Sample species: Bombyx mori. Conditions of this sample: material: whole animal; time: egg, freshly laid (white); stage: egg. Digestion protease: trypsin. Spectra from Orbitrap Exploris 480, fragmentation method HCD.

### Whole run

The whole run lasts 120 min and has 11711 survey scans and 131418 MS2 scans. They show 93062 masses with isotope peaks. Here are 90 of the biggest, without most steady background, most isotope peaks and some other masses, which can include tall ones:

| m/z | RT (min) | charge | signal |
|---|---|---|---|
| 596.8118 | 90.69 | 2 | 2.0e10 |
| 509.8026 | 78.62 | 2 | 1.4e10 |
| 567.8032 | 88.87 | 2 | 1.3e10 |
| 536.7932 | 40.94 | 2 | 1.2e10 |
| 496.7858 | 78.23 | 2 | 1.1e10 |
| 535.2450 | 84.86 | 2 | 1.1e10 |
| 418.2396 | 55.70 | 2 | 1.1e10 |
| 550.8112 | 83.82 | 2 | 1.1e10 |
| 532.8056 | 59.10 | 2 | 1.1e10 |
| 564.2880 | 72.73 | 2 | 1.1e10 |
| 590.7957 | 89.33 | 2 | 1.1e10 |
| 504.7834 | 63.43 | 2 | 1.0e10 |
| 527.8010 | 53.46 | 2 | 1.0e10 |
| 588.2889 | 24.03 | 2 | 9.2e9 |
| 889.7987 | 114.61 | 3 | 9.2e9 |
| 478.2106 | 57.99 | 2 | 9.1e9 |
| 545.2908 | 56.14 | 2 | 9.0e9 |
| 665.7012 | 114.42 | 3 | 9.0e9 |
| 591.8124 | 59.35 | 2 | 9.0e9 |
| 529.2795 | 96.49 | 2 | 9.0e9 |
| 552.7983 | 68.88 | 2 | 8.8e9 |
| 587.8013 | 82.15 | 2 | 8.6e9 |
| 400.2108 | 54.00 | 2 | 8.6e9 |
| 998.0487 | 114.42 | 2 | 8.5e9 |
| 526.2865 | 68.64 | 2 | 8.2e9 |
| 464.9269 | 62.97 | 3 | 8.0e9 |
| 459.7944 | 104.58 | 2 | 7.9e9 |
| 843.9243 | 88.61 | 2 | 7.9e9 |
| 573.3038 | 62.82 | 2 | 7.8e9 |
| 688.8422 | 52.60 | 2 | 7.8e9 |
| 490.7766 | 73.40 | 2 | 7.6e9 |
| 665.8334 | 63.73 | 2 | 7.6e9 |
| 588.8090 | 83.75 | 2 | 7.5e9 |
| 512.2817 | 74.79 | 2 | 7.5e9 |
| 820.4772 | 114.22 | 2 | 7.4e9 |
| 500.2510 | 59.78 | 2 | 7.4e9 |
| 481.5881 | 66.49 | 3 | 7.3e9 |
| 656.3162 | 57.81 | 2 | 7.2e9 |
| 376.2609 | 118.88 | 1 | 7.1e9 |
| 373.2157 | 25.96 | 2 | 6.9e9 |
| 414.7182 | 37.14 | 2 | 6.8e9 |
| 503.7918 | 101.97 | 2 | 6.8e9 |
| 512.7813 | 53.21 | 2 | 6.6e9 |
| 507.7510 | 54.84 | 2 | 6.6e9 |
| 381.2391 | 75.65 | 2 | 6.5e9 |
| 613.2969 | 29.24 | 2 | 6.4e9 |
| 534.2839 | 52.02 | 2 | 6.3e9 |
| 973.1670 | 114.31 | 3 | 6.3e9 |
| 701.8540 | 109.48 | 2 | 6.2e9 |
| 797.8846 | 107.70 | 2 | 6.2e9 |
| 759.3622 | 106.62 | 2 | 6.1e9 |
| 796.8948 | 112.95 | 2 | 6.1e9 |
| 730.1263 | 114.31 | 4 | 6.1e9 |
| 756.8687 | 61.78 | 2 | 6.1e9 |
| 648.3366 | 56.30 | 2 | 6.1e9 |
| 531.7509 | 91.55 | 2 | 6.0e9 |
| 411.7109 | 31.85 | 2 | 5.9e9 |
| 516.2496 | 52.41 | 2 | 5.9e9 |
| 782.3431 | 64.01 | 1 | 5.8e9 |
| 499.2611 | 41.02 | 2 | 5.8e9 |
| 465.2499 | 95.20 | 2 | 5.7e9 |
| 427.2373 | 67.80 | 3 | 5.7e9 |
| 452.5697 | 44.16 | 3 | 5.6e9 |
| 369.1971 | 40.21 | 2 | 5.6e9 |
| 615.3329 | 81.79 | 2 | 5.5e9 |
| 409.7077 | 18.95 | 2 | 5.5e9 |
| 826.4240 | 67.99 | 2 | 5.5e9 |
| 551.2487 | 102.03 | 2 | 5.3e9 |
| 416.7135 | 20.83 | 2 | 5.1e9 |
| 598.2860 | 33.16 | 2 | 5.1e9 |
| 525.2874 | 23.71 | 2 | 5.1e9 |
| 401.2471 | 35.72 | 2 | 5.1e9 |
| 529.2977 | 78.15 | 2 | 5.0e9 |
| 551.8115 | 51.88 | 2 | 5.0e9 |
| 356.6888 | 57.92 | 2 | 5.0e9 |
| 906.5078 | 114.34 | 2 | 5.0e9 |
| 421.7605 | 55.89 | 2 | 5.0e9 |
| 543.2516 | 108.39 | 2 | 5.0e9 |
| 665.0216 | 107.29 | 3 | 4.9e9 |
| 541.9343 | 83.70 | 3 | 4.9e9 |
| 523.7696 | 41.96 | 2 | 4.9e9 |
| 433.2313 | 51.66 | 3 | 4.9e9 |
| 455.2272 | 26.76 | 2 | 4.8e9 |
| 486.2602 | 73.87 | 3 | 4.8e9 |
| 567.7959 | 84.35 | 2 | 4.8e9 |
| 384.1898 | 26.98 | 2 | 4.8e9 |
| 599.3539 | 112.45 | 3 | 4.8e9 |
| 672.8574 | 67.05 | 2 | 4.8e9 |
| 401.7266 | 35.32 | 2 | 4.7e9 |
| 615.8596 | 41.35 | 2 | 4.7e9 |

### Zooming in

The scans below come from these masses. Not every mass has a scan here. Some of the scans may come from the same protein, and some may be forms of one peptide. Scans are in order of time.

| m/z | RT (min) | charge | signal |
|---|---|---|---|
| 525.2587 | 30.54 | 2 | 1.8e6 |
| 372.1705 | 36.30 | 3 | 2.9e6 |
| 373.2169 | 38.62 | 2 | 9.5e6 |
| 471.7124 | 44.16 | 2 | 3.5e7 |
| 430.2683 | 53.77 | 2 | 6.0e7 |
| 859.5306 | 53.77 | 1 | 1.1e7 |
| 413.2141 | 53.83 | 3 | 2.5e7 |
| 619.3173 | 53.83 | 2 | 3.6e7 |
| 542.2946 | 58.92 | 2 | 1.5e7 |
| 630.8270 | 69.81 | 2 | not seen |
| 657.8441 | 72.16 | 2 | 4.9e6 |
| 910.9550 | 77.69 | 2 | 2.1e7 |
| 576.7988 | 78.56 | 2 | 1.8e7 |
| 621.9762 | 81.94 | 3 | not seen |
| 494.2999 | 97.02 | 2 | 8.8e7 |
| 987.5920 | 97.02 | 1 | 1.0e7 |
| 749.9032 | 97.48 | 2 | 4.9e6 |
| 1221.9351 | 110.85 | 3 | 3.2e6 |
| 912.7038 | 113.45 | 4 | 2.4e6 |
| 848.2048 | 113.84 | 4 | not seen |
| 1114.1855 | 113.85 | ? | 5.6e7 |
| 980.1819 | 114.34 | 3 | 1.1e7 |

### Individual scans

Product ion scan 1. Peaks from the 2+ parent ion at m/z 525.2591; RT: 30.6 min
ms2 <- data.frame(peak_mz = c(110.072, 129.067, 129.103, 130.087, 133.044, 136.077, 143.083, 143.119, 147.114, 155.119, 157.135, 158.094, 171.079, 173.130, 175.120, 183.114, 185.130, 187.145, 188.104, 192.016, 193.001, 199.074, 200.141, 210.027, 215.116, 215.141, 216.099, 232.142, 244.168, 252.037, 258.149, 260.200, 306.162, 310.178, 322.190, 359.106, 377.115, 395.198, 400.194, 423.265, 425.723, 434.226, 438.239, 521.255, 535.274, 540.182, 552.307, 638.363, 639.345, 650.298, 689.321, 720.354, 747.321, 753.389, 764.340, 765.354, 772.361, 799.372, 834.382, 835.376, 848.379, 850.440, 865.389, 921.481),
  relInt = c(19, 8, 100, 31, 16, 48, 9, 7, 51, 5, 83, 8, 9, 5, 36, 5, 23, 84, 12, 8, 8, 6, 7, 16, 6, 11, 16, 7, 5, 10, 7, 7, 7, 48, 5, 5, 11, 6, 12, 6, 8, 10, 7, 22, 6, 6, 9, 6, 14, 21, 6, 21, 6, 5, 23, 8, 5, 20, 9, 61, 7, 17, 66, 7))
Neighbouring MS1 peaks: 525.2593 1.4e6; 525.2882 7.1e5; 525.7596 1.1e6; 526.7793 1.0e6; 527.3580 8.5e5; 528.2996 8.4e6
Proposed sequence: AITNESQMR - 99%
Source protein: Mitochondrial enolase superfamily member 1 (A0A8R1WM62)
Explained peaks: 157.135 -> a2 | 158.094 -> y1-NH3 | 175.120 -> y1 | 185.130 -> b2 | 306.162 -> y2 | 434.226 -> y3 | 521.255 -> y4 | 650.298 -> y5 | 747.321 -> y6-NH3 | 764.340 -> y6 | 865.389 -> y7

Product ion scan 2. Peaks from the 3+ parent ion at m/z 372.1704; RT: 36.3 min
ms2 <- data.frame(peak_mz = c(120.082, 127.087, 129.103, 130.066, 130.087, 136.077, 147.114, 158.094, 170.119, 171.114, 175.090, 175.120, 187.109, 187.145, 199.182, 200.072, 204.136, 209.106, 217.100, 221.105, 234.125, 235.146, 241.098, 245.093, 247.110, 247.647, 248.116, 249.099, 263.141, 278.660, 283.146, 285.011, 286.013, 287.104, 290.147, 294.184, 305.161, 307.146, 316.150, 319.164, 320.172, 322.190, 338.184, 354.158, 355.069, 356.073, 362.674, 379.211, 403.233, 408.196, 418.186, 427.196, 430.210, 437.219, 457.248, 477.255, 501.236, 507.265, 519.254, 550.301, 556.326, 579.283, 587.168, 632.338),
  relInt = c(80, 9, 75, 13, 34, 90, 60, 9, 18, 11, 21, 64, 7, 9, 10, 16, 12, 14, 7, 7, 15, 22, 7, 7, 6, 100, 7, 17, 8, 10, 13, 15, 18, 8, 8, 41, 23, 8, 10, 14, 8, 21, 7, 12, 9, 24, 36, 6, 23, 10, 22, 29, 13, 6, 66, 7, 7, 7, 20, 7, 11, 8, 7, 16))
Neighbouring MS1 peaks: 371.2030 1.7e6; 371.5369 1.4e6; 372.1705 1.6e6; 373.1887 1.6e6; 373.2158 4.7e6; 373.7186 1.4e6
Proposed sequence: NFEDDYRR - 98%
Source protein: Mitochondrial enolase superfamily member 1 (A0A8R1WM62)
Explained peaks: 120.082 -> Imm-F | 136.077 -> Imm-Y | 158.094 -> y1-NH3 | 175.120 -> y1 | 234.125 -> a2 | 245.093 -> b2-NH3 | 247.647 -> y3++ | 305.161 -> y4++ | 354.158 -> y5-NH3++ | 362.674 -> y5++ | 427.196 -> y6++ | 477.255 -> y3-NH3

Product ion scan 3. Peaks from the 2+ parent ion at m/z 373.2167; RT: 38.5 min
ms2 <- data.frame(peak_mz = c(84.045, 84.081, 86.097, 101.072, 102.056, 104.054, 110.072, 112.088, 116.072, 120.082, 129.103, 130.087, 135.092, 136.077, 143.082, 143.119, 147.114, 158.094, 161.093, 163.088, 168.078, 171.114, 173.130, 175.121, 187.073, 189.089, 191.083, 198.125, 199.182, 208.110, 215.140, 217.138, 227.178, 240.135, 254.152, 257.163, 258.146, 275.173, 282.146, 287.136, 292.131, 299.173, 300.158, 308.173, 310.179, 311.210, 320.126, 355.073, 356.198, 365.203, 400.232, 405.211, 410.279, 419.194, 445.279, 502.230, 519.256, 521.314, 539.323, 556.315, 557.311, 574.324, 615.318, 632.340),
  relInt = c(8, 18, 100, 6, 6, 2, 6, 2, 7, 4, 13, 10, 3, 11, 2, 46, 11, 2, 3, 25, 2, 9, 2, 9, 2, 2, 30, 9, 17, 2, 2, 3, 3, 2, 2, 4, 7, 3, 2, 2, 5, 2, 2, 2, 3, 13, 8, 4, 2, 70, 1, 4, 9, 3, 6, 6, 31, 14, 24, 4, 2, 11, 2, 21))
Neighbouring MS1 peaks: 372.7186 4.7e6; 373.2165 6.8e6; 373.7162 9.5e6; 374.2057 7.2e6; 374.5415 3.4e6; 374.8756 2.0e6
Proposed sequence: GLEGLQK with an M+1 precursor - 45%
Source protein: Glutathione S-transferase omega 1 (692819, Q2F689), if the peptide is right
Explained peaks: 84.045 -> Imm-E-H2O | 84.081 -> Imm-K-NH3 | 86.097 -> Imm-L/I | 101.072 -> Imm-Q | 102.056 -> Imm-E | 129.103 -> y1-H2O | 130.087 -> y1-NH3 | 143.119 -> a2 | 147.114 -> y1 | 171.114 -> b2 | 257.163 -> y2-H2O | 258.146 -> y2-NH3 | 275.173 -> y2 | 282.146 -> b3-H2O | 299.173 -> int GLQ | 300.158 -> b3 | 445.279 -> y4 | 556.315 -> y5-H2O | 574.324 -> y5

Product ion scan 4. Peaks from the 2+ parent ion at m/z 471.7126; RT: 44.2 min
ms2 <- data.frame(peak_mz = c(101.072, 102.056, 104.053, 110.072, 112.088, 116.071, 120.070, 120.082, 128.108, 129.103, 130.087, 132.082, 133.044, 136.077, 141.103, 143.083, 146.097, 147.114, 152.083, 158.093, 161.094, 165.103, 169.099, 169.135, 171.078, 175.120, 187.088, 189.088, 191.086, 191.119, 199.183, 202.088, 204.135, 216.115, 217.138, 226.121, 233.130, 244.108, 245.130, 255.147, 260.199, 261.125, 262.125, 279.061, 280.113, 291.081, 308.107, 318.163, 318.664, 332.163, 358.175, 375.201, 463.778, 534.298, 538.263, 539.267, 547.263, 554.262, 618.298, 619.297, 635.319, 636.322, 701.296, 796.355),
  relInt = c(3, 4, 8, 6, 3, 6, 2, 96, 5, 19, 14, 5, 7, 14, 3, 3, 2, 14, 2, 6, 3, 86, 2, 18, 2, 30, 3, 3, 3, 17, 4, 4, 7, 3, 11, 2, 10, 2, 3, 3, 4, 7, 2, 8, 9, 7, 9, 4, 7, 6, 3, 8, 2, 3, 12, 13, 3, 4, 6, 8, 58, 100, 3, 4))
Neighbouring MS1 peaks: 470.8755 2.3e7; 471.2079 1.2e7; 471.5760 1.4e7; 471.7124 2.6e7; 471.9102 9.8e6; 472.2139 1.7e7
Proposed sequence: FC[Carbamidomethyl]PYAER - 90%
Source protein: Glutathione S-transferase omega 1 (692819, Q2F689)
Explained peaks: 102.056 -> Imm-E | 112.088 -> Imm-R-NH3 | 120.082 -> Imm-F | 133.044 -> Imm-C(cam) | 136.077 -> Imm-Y | 158.093 -> y1-NH3 | 175.120 -> y1 | 261.125 -> y4-NH3++ | 280.113 -> a2 | 308.107 -> b2 | 318.163 -> y5++ | 332.163 -> int PYA | 358.175 -> y3-NH3 | 375.201 -> y3 | 538.263 -> y4 | 618.298 -> y5-NH3 | 635.319 -> y5

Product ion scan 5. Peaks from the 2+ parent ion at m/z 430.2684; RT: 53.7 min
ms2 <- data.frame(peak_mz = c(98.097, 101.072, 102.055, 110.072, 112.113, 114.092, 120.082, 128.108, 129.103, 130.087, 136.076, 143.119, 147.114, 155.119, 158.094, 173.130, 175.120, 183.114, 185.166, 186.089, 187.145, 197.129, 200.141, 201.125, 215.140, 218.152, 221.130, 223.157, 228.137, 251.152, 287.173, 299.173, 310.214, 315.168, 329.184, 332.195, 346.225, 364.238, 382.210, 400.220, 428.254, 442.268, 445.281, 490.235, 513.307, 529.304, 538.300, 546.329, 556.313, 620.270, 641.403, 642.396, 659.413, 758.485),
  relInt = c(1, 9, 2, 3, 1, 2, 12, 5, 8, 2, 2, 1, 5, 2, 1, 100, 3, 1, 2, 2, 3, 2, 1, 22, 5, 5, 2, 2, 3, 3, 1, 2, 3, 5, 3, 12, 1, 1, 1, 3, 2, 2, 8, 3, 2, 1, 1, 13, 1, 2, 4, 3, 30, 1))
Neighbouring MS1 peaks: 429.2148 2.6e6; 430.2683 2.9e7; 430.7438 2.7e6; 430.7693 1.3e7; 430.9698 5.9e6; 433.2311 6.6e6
Proposed sequence: TVLTLNAK - 99%
Source protein: Glutathione S-transferase omega 1 (692819, Q2F689)
Explained peaks: 129.103 -> y1-H2O | 130.087 -> y1-NH3 | 147.114 -> y1 | 158.094 -> int NA-CO | 173.130 -> a2 | 183.114 -> b2-H2O | 186.089 -> int NA | 187.145 -> int LT-CO | 197.129 -> int LT-H2O | 200.141 -> y2-H2O | 201.125 -> b2 | 215.140 -> int LT | 218.152 -> y2 | 228.137 -> int LN | 299.173 -> int LNA | 315.168 -> y3-NH3 | 329.184 -> int TLN | 332.195 -> y3 | 400.220 -> int TLNA | 428.254 -> y4-NH3 | 442.268 -> int LTLN | 445.281 -> y4 | 529.304 -> y5-NH3 | 546.329 -> y5 | 641.403 -> y6-H2O | 659.413 -> y6 | 758.485 -> y7

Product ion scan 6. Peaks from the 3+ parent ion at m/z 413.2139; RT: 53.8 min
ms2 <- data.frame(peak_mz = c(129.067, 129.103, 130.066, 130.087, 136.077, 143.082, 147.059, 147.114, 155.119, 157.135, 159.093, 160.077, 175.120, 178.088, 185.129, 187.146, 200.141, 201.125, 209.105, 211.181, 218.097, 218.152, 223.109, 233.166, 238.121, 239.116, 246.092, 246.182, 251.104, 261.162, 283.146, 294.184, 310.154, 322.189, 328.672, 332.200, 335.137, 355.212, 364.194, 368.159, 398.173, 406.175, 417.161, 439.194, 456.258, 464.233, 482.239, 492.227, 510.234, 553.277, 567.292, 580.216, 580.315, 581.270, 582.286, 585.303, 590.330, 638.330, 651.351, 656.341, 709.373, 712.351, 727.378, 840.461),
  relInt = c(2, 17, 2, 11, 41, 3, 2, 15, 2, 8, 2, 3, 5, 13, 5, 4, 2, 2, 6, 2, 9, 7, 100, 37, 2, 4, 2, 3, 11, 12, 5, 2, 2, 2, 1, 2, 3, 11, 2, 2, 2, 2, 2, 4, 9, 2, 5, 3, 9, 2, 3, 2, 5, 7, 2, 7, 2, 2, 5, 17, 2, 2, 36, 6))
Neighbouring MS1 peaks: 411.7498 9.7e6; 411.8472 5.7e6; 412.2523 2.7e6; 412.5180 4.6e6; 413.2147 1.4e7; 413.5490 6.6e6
Proposed sequence: SYFLAAETHAK - 99%
Source protein: Glutathione S-transferase omega 1 (692819, Q2F689)
Explained peaks: 129.103 -> y1-H2O | 130.087 -> y1-NH3 | 136.077 -> Imm-Y | 143.082 -> int AA | 147.114 -> y1 | 157.135 -> int LA-CO | 185.129 -> int LA | 200.141 -> y2-H2O | 201.125 -> y2-NH3 | 209.105 -> int HA | 218.152 -> y2 | 223.109 -> a2 | 233.166 -> int FL-CO | 239.116 -> int TH | 251.104 -> b2 | 261.162 -> int FL | 310.154 -> int THA | 328.672 -> y6++ | 332.200 -> int FLA | 355.212 -> y3 | 364.194 -> y7++ | 368.159 -> int ETH | 398.173 -> b3 | 439.194 -> int AETH | 456.258 -> y4 | 567.292 -> y5-H2O | 585.303 -> y5 | 638.330 -> y6-H2O | 656.341 -> y6 | 709.373 -> y7-H2O | 727.378 -> y7 | 840.461 -> y8

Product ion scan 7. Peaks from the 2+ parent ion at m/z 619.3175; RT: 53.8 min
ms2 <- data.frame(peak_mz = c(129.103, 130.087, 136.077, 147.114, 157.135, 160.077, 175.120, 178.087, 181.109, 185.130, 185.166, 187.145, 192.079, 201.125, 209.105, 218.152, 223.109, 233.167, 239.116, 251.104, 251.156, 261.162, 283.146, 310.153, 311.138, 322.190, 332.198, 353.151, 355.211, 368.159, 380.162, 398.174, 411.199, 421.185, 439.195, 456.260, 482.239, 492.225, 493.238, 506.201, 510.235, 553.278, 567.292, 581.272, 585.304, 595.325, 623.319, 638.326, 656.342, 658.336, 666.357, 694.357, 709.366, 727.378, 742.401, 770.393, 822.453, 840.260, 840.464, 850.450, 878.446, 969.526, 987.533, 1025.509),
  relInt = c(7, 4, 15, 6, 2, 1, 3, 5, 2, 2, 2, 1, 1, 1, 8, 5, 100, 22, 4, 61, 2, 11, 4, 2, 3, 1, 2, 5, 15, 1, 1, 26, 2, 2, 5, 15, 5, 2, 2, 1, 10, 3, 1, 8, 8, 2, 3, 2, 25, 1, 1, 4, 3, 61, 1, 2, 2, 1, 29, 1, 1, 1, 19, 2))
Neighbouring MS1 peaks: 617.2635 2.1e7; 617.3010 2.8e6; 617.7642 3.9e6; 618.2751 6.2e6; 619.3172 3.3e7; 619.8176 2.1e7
The same neutral mass as scan 6, at another charge and at about the same time. Shared peaks include scan 6's y1, y2, y3, y4, y5, y6, y7 and y8.
Proposed sequence: SYFLAAETHAK - 99%
Source protein: Glutathione S-transferase omega 1 (692819, Q2F689)
Explained peaks: 129.103 -> y1-H2O | 130.087 -> y1-NH3 | 136.077 -> Imm-Y | 147.114 -> y1 | 157.135 -> int LA-CO | 181.109 -> int HA-CO | 185.130 -> int LA | 201.125 -> y2-NH3 | 209.105 -> int HA | 218.152 -> y2 | 223.109 -> a2 | 233.167 -> int FL-CO | 239.116 -> int TH | 251.104 -> b2 | 261.162 -> int FL | 310.153 -> int THA | 332.198 -> int FLA | 355.211 -> y3 | 368.159 -> int ETH | 380.162 -> b3-H2O | 398.174 -> b3 | 439.195 -> int AETH | 456.260 -> y4 | 567.292 -> y5-H2O | 585.304 -> y5 | 638.326 -> y6-H2O | 656.342 -> y6 | 709.366 -> y7-H2O | 727.378 -> y7 | 822.453 -> y8-H2O | 840.464 -> y8 | 969.526 -> y9-H2O | 987.533 -> y9

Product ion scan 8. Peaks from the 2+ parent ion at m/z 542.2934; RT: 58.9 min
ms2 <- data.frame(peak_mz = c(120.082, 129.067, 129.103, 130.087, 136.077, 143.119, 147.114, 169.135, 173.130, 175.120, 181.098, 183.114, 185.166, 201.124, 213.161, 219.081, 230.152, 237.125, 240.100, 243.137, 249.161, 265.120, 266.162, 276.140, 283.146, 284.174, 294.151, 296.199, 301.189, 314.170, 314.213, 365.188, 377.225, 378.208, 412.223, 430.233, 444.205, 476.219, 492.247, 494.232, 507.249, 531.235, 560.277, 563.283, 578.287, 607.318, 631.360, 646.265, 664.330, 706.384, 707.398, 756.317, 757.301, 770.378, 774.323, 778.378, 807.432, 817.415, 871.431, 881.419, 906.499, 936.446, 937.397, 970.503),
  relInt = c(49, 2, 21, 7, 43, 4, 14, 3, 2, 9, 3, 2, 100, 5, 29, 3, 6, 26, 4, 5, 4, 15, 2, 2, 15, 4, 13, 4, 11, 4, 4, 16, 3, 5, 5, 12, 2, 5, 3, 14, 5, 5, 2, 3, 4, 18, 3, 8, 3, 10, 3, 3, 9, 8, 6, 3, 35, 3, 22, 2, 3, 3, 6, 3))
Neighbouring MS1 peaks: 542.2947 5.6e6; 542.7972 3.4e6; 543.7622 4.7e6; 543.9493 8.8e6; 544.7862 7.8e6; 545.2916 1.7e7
Proposed sequence: LVTYIEAM[Oxidation]K - 99%
Source protein: Glutathione S-transferase omega 1 (692819, Q2F689)
Explained peaks: 129.103 -> y1-H2O | 130.087 -> y1-NH3 | 136.077 -> Imm-Y | 147.114 -> y1 | 173.130 -> int VT-CO | 183.114 -> int VT-H2O | 185.166 -> a2 | 201.124 -> int VT | 213.161 -> b2 | 219.081 -> int AM[Oxidation] | 230.152 -> y2-CH4SO | 237.125 -> int TY-CO | 243.137 -> int IE | 265.120 -> int TY | 276.140 -> y2-H2O | 294.151 -> y2 | 296.199 -> b3-H2O | 301.189 -> y3-CH4SO | 314.213 -> b3 | 365.188 -> y3 | 378.208 -> int TYI | 430.233 -> y4-CH4SO | 476.219 -> y4-H2O | 494.232 -> y4 | 507.249 -> int TYIE | 607.318 -> y5 | 706.384 -> y6-CH4SO | 770.378 -> y6 | 807.432 -> y7-CH4SO | 871.431 -> y7 | 906.499 -> y8-CH4SO | 970.503 -> y8

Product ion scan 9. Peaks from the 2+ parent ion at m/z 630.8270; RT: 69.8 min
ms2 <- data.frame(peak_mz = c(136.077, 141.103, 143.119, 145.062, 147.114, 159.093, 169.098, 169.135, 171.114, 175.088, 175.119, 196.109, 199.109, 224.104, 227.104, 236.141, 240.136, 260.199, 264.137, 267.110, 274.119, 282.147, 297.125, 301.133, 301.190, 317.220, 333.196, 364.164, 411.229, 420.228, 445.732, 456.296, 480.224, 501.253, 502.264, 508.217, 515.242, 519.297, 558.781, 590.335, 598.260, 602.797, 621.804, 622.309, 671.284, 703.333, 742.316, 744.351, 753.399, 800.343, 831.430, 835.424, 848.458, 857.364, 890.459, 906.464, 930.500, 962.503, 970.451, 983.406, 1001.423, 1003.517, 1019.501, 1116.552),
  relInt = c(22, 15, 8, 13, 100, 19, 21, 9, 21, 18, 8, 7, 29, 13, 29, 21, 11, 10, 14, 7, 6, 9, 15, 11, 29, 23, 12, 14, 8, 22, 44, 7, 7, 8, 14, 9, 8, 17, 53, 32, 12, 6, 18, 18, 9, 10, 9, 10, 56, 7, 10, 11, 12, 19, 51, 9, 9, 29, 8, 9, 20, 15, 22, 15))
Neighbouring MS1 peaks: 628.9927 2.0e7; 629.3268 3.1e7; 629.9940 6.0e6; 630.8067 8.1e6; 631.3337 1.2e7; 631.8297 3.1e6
Proposed sequence: GTVPALEYEPGK - 90%
Source protein: Glutathione S-transferase omega 1 (692819, Q2F689)
Explained peaks: 136.077 -> Imm-Y | 147.114 -> y1 | 240.136 -> b3-H2O | 301.190 -> y3 | 411.229 -> int PALE | 502.264 -> y9++ | 703.333 -> int PALEYE | 831.430 -> b8 | 835.424 -> y7 | 906.464 -> y8 | 1003.517 -> y9

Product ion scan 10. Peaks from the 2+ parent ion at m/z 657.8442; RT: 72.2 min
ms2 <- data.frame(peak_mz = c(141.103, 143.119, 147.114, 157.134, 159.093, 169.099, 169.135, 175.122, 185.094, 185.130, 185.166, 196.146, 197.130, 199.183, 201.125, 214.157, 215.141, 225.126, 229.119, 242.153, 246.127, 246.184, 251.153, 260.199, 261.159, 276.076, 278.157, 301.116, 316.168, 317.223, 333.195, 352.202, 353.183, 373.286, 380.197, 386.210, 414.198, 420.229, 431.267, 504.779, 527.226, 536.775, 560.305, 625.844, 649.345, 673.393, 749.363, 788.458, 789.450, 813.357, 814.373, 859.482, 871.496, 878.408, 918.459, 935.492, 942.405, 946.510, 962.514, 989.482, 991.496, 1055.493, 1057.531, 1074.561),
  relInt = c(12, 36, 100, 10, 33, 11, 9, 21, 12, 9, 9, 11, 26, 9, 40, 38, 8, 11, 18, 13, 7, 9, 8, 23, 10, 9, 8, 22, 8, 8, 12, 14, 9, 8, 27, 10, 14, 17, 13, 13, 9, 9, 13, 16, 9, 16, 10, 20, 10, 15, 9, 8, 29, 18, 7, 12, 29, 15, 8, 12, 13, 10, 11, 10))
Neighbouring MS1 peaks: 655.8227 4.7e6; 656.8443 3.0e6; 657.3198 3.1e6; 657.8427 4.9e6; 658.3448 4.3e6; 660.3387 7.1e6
Proposed sequence: [Acetyl]-SLHM[Oxidation]SAQELLK - 99%
Source protein: NADH dehydrogenase [ubiquinone] 1 subunit C2 (A0A8R2M092)
Explained peaks: 147.114 -> y1 | 215.141 -> a2 | 225.126 -> b2-H2O | 260.199 -> y2 | 352.202 -> a3 | 373.286 -> y3 | 380.197 -> b3 | 504.779 -> y9-CH4SO++ | 527.226 -> b4 | 536.775 -> y9++ | 625.844 -> parent-CH4SO++ | 749.363 -> b7-CH4SO | 788.458 -> y7 | 813.357 -> b7 | 871.496 -> y8-CH4SO | 878.408 -> b8-CH4SO | 918.459 -> y8-NH3 | 935.492 -> y8 | 942.405 -> b8 | 991.496 -> b9-CH4SO | 1055.493 -> b9

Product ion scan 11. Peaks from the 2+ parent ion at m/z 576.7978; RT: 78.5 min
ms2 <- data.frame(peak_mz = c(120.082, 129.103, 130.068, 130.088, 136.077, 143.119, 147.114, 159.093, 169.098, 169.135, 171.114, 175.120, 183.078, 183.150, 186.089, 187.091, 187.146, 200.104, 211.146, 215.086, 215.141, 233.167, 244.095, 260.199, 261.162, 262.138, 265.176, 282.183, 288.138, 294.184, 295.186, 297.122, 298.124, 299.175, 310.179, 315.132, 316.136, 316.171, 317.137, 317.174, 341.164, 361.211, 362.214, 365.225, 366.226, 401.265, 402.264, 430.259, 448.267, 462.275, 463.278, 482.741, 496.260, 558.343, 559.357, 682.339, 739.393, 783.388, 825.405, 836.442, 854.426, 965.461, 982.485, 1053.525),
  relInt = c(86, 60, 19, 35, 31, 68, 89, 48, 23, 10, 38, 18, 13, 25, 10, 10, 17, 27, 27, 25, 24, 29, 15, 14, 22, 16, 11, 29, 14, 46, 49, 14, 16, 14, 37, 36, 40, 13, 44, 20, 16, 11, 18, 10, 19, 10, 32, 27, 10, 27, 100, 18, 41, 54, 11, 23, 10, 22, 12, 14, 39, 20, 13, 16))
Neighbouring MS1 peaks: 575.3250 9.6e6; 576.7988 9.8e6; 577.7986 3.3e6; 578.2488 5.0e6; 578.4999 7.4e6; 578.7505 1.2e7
Proposed sequence: VAQATWWYK - 99%
Source protein: Sulfatase-modifying factor enzyme-like domain-containing protein (A0A8R1WKC9)
Explained peaks: 129.103 -> y1-H2O | 130.088 -> y1-NH3 | 136.077 -> Imm-Y | 143.119 -> a2 | 147.114 -> y1 | 159.093 -> Imm-W | 171.114 -> b2 | 299.175 -> b3 | 310.179 -> y2 | 482.741 -> y7-H2O++ | 496.260 -> y3 | 682.339 -> y4 | 783.388 -> y5 | 825.405 -> b7-H2O | 854.426 -> y6 | 965.461 -> y7-NH3 | 982.485 -> y7 | 1053.525 -> y8

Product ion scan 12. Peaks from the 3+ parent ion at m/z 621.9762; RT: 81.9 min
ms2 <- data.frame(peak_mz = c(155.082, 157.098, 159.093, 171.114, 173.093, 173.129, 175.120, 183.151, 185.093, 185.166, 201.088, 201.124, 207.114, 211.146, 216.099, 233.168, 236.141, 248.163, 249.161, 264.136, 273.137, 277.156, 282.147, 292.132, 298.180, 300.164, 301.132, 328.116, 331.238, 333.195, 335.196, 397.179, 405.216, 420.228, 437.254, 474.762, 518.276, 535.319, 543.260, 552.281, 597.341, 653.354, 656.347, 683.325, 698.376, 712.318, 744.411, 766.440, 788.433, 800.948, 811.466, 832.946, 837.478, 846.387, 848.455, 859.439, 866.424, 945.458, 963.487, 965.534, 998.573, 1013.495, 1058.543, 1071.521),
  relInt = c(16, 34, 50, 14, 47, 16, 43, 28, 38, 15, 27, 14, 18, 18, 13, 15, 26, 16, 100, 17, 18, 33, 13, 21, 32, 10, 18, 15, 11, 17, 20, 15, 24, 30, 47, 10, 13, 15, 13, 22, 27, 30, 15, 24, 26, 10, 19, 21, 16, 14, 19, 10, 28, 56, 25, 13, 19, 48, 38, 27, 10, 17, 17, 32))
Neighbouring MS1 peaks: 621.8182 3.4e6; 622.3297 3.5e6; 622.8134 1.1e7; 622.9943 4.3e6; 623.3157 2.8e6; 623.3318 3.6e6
Proposed sequence: HYIELHPDDFPVPER - 90%
Source protein: NADH dehydrogenase [ubiquinone] 1 subunit C2 (A0A8R2M092)
Explained peaks: 175.120 -> y1 | 273.137 -> a2 | 301.132 -> b2 | 543.260 -> b4 | 597.341 -> y5 | 656.347 -> b5 | 744.411 -> y6 | 859.439 -> y7 | 1071.521 -> y9

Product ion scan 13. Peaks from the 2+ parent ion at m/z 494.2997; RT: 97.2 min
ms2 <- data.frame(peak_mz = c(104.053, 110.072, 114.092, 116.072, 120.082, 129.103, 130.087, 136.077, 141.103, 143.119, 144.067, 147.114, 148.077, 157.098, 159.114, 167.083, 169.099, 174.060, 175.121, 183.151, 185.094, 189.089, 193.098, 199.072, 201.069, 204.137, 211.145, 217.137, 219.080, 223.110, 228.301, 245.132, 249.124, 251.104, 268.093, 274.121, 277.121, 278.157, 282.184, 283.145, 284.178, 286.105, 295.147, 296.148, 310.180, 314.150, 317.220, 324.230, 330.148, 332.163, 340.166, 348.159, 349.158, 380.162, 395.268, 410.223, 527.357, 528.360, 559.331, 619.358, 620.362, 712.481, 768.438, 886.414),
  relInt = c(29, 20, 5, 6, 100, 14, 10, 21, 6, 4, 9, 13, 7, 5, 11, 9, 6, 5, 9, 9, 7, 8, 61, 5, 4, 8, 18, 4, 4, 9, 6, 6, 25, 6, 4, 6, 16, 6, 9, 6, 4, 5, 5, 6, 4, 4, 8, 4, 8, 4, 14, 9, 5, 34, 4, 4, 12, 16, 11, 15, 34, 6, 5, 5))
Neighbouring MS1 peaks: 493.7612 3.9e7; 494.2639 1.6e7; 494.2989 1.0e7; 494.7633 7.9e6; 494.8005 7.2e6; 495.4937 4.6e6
Proposed sequence: FEALPLIGK - 99%
Source protein: Glutathione S-transferase omega 1 (692819, Q2F689)
Explained peaks: 120.082 -> Imm-F | 129.103 -> y1-H2O | 130.087 -> y1-NH3 | 147.114 -> y1 | 204.137 -> y2 | 249.124 -> a2 | 277.121 -> b2 | 282.184 -> int ALP | 317.220 -> y3 | 324.230 -> int LPL | 330.148 -> b3-H2O | 348.159 -> b3 | 395.268 -> int ALPL | 527.357 -> y5

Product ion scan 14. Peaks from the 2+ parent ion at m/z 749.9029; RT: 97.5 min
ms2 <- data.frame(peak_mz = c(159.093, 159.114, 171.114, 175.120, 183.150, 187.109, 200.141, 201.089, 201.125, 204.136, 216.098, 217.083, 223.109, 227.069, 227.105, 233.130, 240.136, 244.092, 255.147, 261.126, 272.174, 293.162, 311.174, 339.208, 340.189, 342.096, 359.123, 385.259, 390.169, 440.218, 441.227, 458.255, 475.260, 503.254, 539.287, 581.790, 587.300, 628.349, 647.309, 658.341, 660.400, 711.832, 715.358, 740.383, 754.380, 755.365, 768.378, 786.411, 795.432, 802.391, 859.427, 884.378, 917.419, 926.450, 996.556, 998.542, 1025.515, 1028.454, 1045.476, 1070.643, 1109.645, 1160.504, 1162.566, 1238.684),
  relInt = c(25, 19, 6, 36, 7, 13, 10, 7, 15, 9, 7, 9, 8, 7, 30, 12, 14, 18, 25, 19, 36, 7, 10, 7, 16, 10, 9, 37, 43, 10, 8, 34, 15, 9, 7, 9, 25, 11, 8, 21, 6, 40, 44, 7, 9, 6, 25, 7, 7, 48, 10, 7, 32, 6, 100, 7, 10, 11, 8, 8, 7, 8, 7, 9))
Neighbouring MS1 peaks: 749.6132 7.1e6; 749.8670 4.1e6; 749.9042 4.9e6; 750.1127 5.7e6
Proposed sequence: YPEIPLQASDPLR - 98%
Source protein: Glutathione S-transferase omega 1 (692819, Q2F689)
Explained peaks: 175.120 -> y1 | 233.130 -> a2 | 261.126 -> b2 | 339.208 -> int PLQ | 340.189 -> int PEI | 385.259 -> y3 | 390.169 -> b3 | 475.260 -> a4 | 503.254 -> b4 | 786.411 -> y7 | 996.556 -> y9 | 1109.645 -> y10 | 1238.684 -> y11

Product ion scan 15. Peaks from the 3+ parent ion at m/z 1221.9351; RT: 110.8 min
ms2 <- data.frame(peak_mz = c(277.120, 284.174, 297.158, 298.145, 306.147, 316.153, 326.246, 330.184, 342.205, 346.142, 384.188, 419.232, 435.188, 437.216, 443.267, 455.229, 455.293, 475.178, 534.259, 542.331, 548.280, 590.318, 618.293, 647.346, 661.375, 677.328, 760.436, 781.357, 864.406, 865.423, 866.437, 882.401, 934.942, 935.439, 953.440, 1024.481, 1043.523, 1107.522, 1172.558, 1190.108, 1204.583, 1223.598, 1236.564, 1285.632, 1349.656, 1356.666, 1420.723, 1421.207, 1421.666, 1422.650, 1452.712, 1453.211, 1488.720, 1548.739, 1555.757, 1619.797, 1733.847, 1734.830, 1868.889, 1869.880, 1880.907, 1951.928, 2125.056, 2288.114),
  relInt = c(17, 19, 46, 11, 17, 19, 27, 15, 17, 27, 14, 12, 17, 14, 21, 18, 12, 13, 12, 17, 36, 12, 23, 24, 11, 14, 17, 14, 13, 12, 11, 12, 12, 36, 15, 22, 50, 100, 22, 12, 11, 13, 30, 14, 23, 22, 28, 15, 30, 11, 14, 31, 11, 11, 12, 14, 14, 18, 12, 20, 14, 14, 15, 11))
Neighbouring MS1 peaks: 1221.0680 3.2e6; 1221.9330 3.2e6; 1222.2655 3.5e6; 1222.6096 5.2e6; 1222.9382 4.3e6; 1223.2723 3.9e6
Proposed sequence: ILVESFAPAQSAYYTAAFNAQALEPSM[Oxidation]VETYHK - 90%
Source protein: Glutathione S-transferase omega 1 (692819, Q2F689)
Explained peaks: 284.174 -> y2 | 297.158 -> int PAQ | 306.147 -> int SFA | 316.153 -> int VES | 326.246 -> b3 | 342.205 -> int LVE | 384.188 -> int PAQS | 435.188 -> int ESFA | 455.229 -> int PAQSA | 455.293 -> b4 | 542.331 -> b5 | 548.280 -> y4 | 618.293 -> int PAQSAY | 677.328 -> y5 | 760.436 -> b7 | 1043.523 -> y9-CH4SO | 1107.522 -> y9 | 1236.564 -> y10 | 1349.656 -> y11 | 1452.712 -> y26++ | 1453.211 -> y26++ M+1 | 1548.739 -> y13 | 1619.797 -> y14 | 1733.847 -> y15 | 1880.907 -> y16 | 1951.928 -> y17

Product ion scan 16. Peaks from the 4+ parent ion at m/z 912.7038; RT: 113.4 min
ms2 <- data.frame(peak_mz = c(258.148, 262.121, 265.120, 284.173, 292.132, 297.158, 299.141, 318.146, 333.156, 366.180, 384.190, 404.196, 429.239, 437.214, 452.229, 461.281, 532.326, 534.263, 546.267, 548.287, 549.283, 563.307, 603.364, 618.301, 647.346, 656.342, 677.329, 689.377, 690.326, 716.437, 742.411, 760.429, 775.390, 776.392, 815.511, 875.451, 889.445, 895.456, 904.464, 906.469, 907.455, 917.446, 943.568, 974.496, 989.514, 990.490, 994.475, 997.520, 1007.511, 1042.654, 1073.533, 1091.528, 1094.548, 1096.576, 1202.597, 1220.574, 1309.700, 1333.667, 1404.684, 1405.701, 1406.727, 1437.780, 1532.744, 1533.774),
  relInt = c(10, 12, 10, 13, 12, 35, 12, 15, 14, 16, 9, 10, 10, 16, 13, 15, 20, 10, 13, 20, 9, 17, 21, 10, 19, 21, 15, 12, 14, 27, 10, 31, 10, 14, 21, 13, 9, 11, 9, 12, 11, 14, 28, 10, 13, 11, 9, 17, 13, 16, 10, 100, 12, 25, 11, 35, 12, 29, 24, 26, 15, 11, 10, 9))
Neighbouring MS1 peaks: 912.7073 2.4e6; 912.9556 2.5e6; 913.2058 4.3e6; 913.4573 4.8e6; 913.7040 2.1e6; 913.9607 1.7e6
Relative to scan 15, this peptide measures about 16.00 Da lighter. The peaks in common include that scan's b7, y2, y4 and y5. Moved by the same mass: that scan's y9 to 1091.528, y10 to 1220.574, y11 to 1333.667, y13 to 1532.744.
Proposed sequence: ILVESFAPAQSAYYTAAFNAQALEPSMVETYHK - 90%
Source protein: Glutathione S-transferase omega 1 (692819, Q2F689)
Explained peaks: 284.173 -> y2 | 297.158 -> int PAQ | 333.156 -> int AFN | 384.190 -> int PAQS | 404.196 -> int AAFN | 429.239 -> int LVES | 546.267 -> y9++ | 548.287 -> y4 | 677.329 -> y5 | 742.411 -> b7-H2O | 760.429 -> b7 | 776.392 -> y6 | 907.455 -> y7 | 994.475 -> y8 | 1073.533 -> y9-H2O | 1091.528 -> y9 | 1220.574 -> y10 | 1333.667 -> y11 | 1404.684 -> y12 | 1532.744 -> y13
Looks chimeric with: TSFELTNLTPATEYQVQVIAAGTVGK, charge 3, m/z 913.49; its peaks: 716.437 -> y8 | 943.568 -> y10 | 1007.511 -> b9 | 1405.701 -> b13

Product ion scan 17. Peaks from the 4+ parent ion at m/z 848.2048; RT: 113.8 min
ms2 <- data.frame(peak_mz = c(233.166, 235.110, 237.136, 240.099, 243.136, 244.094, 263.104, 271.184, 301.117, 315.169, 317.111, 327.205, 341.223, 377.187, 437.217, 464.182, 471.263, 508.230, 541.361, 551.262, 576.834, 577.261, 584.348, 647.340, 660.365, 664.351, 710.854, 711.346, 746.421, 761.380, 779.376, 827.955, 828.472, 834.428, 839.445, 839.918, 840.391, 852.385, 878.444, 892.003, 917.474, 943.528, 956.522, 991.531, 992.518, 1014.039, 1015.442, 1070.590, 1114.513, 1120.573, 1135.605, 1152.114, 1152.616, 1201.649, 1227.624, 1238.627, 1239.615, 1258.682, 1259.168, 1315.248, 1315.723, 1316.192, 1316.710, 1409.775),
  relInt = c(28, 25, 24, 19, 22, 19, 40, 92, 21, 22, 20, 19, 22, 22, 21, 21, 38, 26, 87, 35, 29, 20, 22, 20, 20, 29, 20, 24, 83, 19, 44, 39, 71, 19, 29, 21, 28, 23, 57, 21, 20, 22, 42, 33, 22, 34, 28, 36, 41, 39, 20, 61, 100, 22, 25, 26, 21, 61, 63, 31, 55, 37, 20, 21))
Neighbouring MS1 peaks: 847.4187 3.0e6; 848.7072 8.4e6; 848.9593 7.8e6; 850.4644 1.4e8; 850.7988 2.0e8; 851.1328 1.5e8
Proposed sequence: ALFDSNIINVYLDEKYPEIPLQASDPLRR - 90%
Source protein: Glutathione S-transferase omega 1 (692819, Q2F689)
Explained peaks: 271.184 -> y4++ | 315.169 -> int SNI | 317.111 -> int DSN | 327.205 -> int INV | 341.223 -> int NII | 377.187 -> int NVY | 464.182 -> int FDSN | 541.361 -> y4 | 576.834 -> y10++ | 746.421 -> y13++ | 761.380 -> b7 | 827.955 -> y14++ | 839.445 -> y21+++ | 892.003 -> y15++ | 956.522 -> y16++ | 1014.039 -> y17++ | 1070.590 -> y18++ | 1152.114 -> y19++ | 1152.616 -> y19++ M+1 | 1201.649 -> y20++ | 1258.682 -> y21++

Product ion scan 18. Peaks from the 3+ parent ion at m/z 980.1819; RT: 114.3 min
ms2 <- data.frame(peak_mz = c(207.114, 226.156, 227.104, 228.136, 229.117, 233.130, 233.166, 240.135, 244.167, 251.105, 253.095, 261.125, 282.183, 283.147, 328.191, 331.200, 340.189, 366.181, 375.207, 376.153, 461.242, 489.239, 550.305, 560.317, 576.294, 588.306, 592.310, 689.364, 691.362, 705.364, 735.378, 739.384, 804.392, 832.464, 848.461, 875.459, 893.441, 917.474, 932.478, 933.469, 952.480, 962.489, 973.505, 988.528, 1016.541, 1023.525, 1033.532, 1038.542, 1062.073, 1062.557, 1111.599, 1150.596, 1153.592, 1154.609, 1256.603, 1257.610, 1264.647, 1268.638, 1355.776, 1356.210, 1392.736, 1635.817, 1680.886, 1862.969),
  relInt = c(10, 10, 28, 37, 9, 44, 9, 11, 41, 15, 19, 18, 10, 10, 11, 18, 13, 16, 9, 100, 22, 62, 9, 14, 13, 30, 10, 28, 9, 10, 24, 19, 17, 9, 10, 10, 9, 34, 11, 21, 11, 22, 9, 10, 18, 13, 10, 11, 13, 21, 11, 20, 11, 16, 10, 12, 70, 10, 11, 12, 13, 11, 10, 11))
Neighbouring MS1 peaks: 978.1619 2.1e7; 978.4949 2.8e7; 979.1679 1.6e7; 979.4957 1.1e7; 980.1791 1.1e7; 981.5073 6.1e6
Proposed sequence: NIPYDLVFINLDQKPEWIFNFSPK with an M+1 precursor - 95%
Source protein: Glutathione S-transferase omega 1 (692819, Q2F689)
Explained peaks: 226.156 -> y2-H2O | 228.136 -> b2 | 244.167 -> y2 | 328.191 -> int DLV | 331.200 -> y3 | 375.207 -> int FIN | 376.153 -> int PYD | 461.242 -> y4-NH3 | 489.239 -> int IPYD | 588.306 -> int PYDLV | 592.310 -> y5 | 735.378 -> int PYDLVF | 739.384 -> y6 | 962.489 -> b8 | 988.528 -> y16++ | 1038.542 -> y8 | 1062.073 -> y17++ | 1111.599 -> y18++ | 1264.647 -> y10 | 1392.736 -> y11 | 1635.817 -> y13 | 1862.969 -> y15

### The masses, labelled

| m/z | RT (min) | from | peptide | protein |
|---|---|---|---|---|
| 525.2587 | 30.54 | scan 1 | AITNESQMR | Mitochondrial enolase superfamily member 1 (A0A8R1WM62) |
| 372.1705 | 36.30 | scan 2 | NFEDDYRR | Mitochondrial enolase superfamily member 1 (A0A8R1WM62) |
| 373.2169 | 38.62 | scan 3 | GLEGLQK with an M+1 precursor (only a guess) | Glutathione S-transferase omega 1 (Q2F689), if the peptide is right |
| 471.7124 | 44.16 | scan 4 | FC[Carbamidomethyl]PYAER | Glutathione S-transferase omega 1 (Q2F689) |
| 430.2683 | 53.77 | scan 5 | TVLTLNAK | Glutathione S-transferase omega 1 (Q2F689) |
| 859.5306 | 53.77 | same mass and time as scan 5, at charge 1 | TVLTLNAK | Glutathione S-transferase omega 1 (Q2F689) |
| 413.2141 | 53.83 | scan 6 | SYFLAAETHAK | Glutathione S-transferase omega 1 (Q2F689) |
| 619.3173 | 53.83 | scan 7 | SYFLAAETHAK | Glutathione S-transferase omega 1 (Q2F689) |
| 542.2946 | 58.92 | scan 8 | LVTYIEAM[Oxidation]K | Glutathione S-transferase omega 1 (Q2F689) |
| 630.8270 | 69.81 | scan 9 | GTVPALEYEPGK | Glutathione S-transferase omega 1 (Q2F689) |
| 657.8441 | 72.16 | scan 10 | [Acetyl]-SLHM[Oxidation]SAQELLK | NADH dehydrogenase [ubiquinone] 1 subunit C2 (A0A8R2M092) |
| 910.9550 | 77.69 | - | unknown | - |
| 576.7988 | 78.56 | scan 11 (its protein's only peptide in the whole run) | VAQATWWYK | Sulfatase-modifying factor enzyme-like domain-containing protein (A0A8R1WKC9) (rests on one peptide) |
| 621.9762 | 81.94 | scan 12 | HYIELHPDDFPVPER | NADH dehydrogenase [ubiquinone] 1 subunit C2 (A0A8R2M092) |
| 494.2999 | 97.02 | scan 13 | FEALPLIGK | Glutathione S-transferase omega 1 (Q2F689) |
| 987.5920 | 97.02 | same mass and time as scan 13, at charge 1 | FEALPLIGK | Glutathione S-transferase omega 1 (Q2F689) |
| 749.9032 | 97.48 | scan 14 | YPEIPLQASDPLR | Glutathione S-transferase omega 1 (Q2F689) |
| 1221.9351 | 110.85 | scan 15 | ILVESFAPAQSAYYTAAFNAQALEPSM[Oxidation]VETYHK | Glutathione S-transferase omega 1 (Q2F689) |
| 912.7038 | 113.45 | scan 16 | ILVESFAPAQSAYYTAAFNAQALEPSMVETYHK | Glutathione S-transferase omega 1 (Q2F689) |
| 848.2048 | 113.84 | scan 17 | ALFDSNIINVYLDEKYPEIPLQASDPLRR | Glutathione S-transferase omega 1 (Q2F689) |
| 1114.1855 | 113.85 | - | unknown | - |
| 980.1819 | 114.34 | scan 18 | NIPYDLVFINLDQKPEWIFNFSPK with an M+1 precursor | Glutathione S-transferase omega 1 (Q2F689) |

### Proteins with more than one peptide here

- Scans 1 and 2: 2 peptides of Mitochondrial enolase superfamily member 1 (A0A8R1WM62). These scans cover residues 97-105 and 229-236 of its 457 residues.
- Scans 4, 5, 6, 7, 8, 9, 13, 14, 15, 16, 17 and 18: 10 peptides of Glutathione S-transferase omega 1 (692819, Q2F689). These scans cover residues 26-105, 110-142, 178-186, 199-207 and 214-224 of its 254 residues. Scan 3 may belong here too.
- Scans 10 and 12: 2 peptides of NADH dehydrogenase [ubiquinone] 1 subunit C2 (A0A8R2M092). These scans cover residues 2-12 and 89-103 of its 117 residues.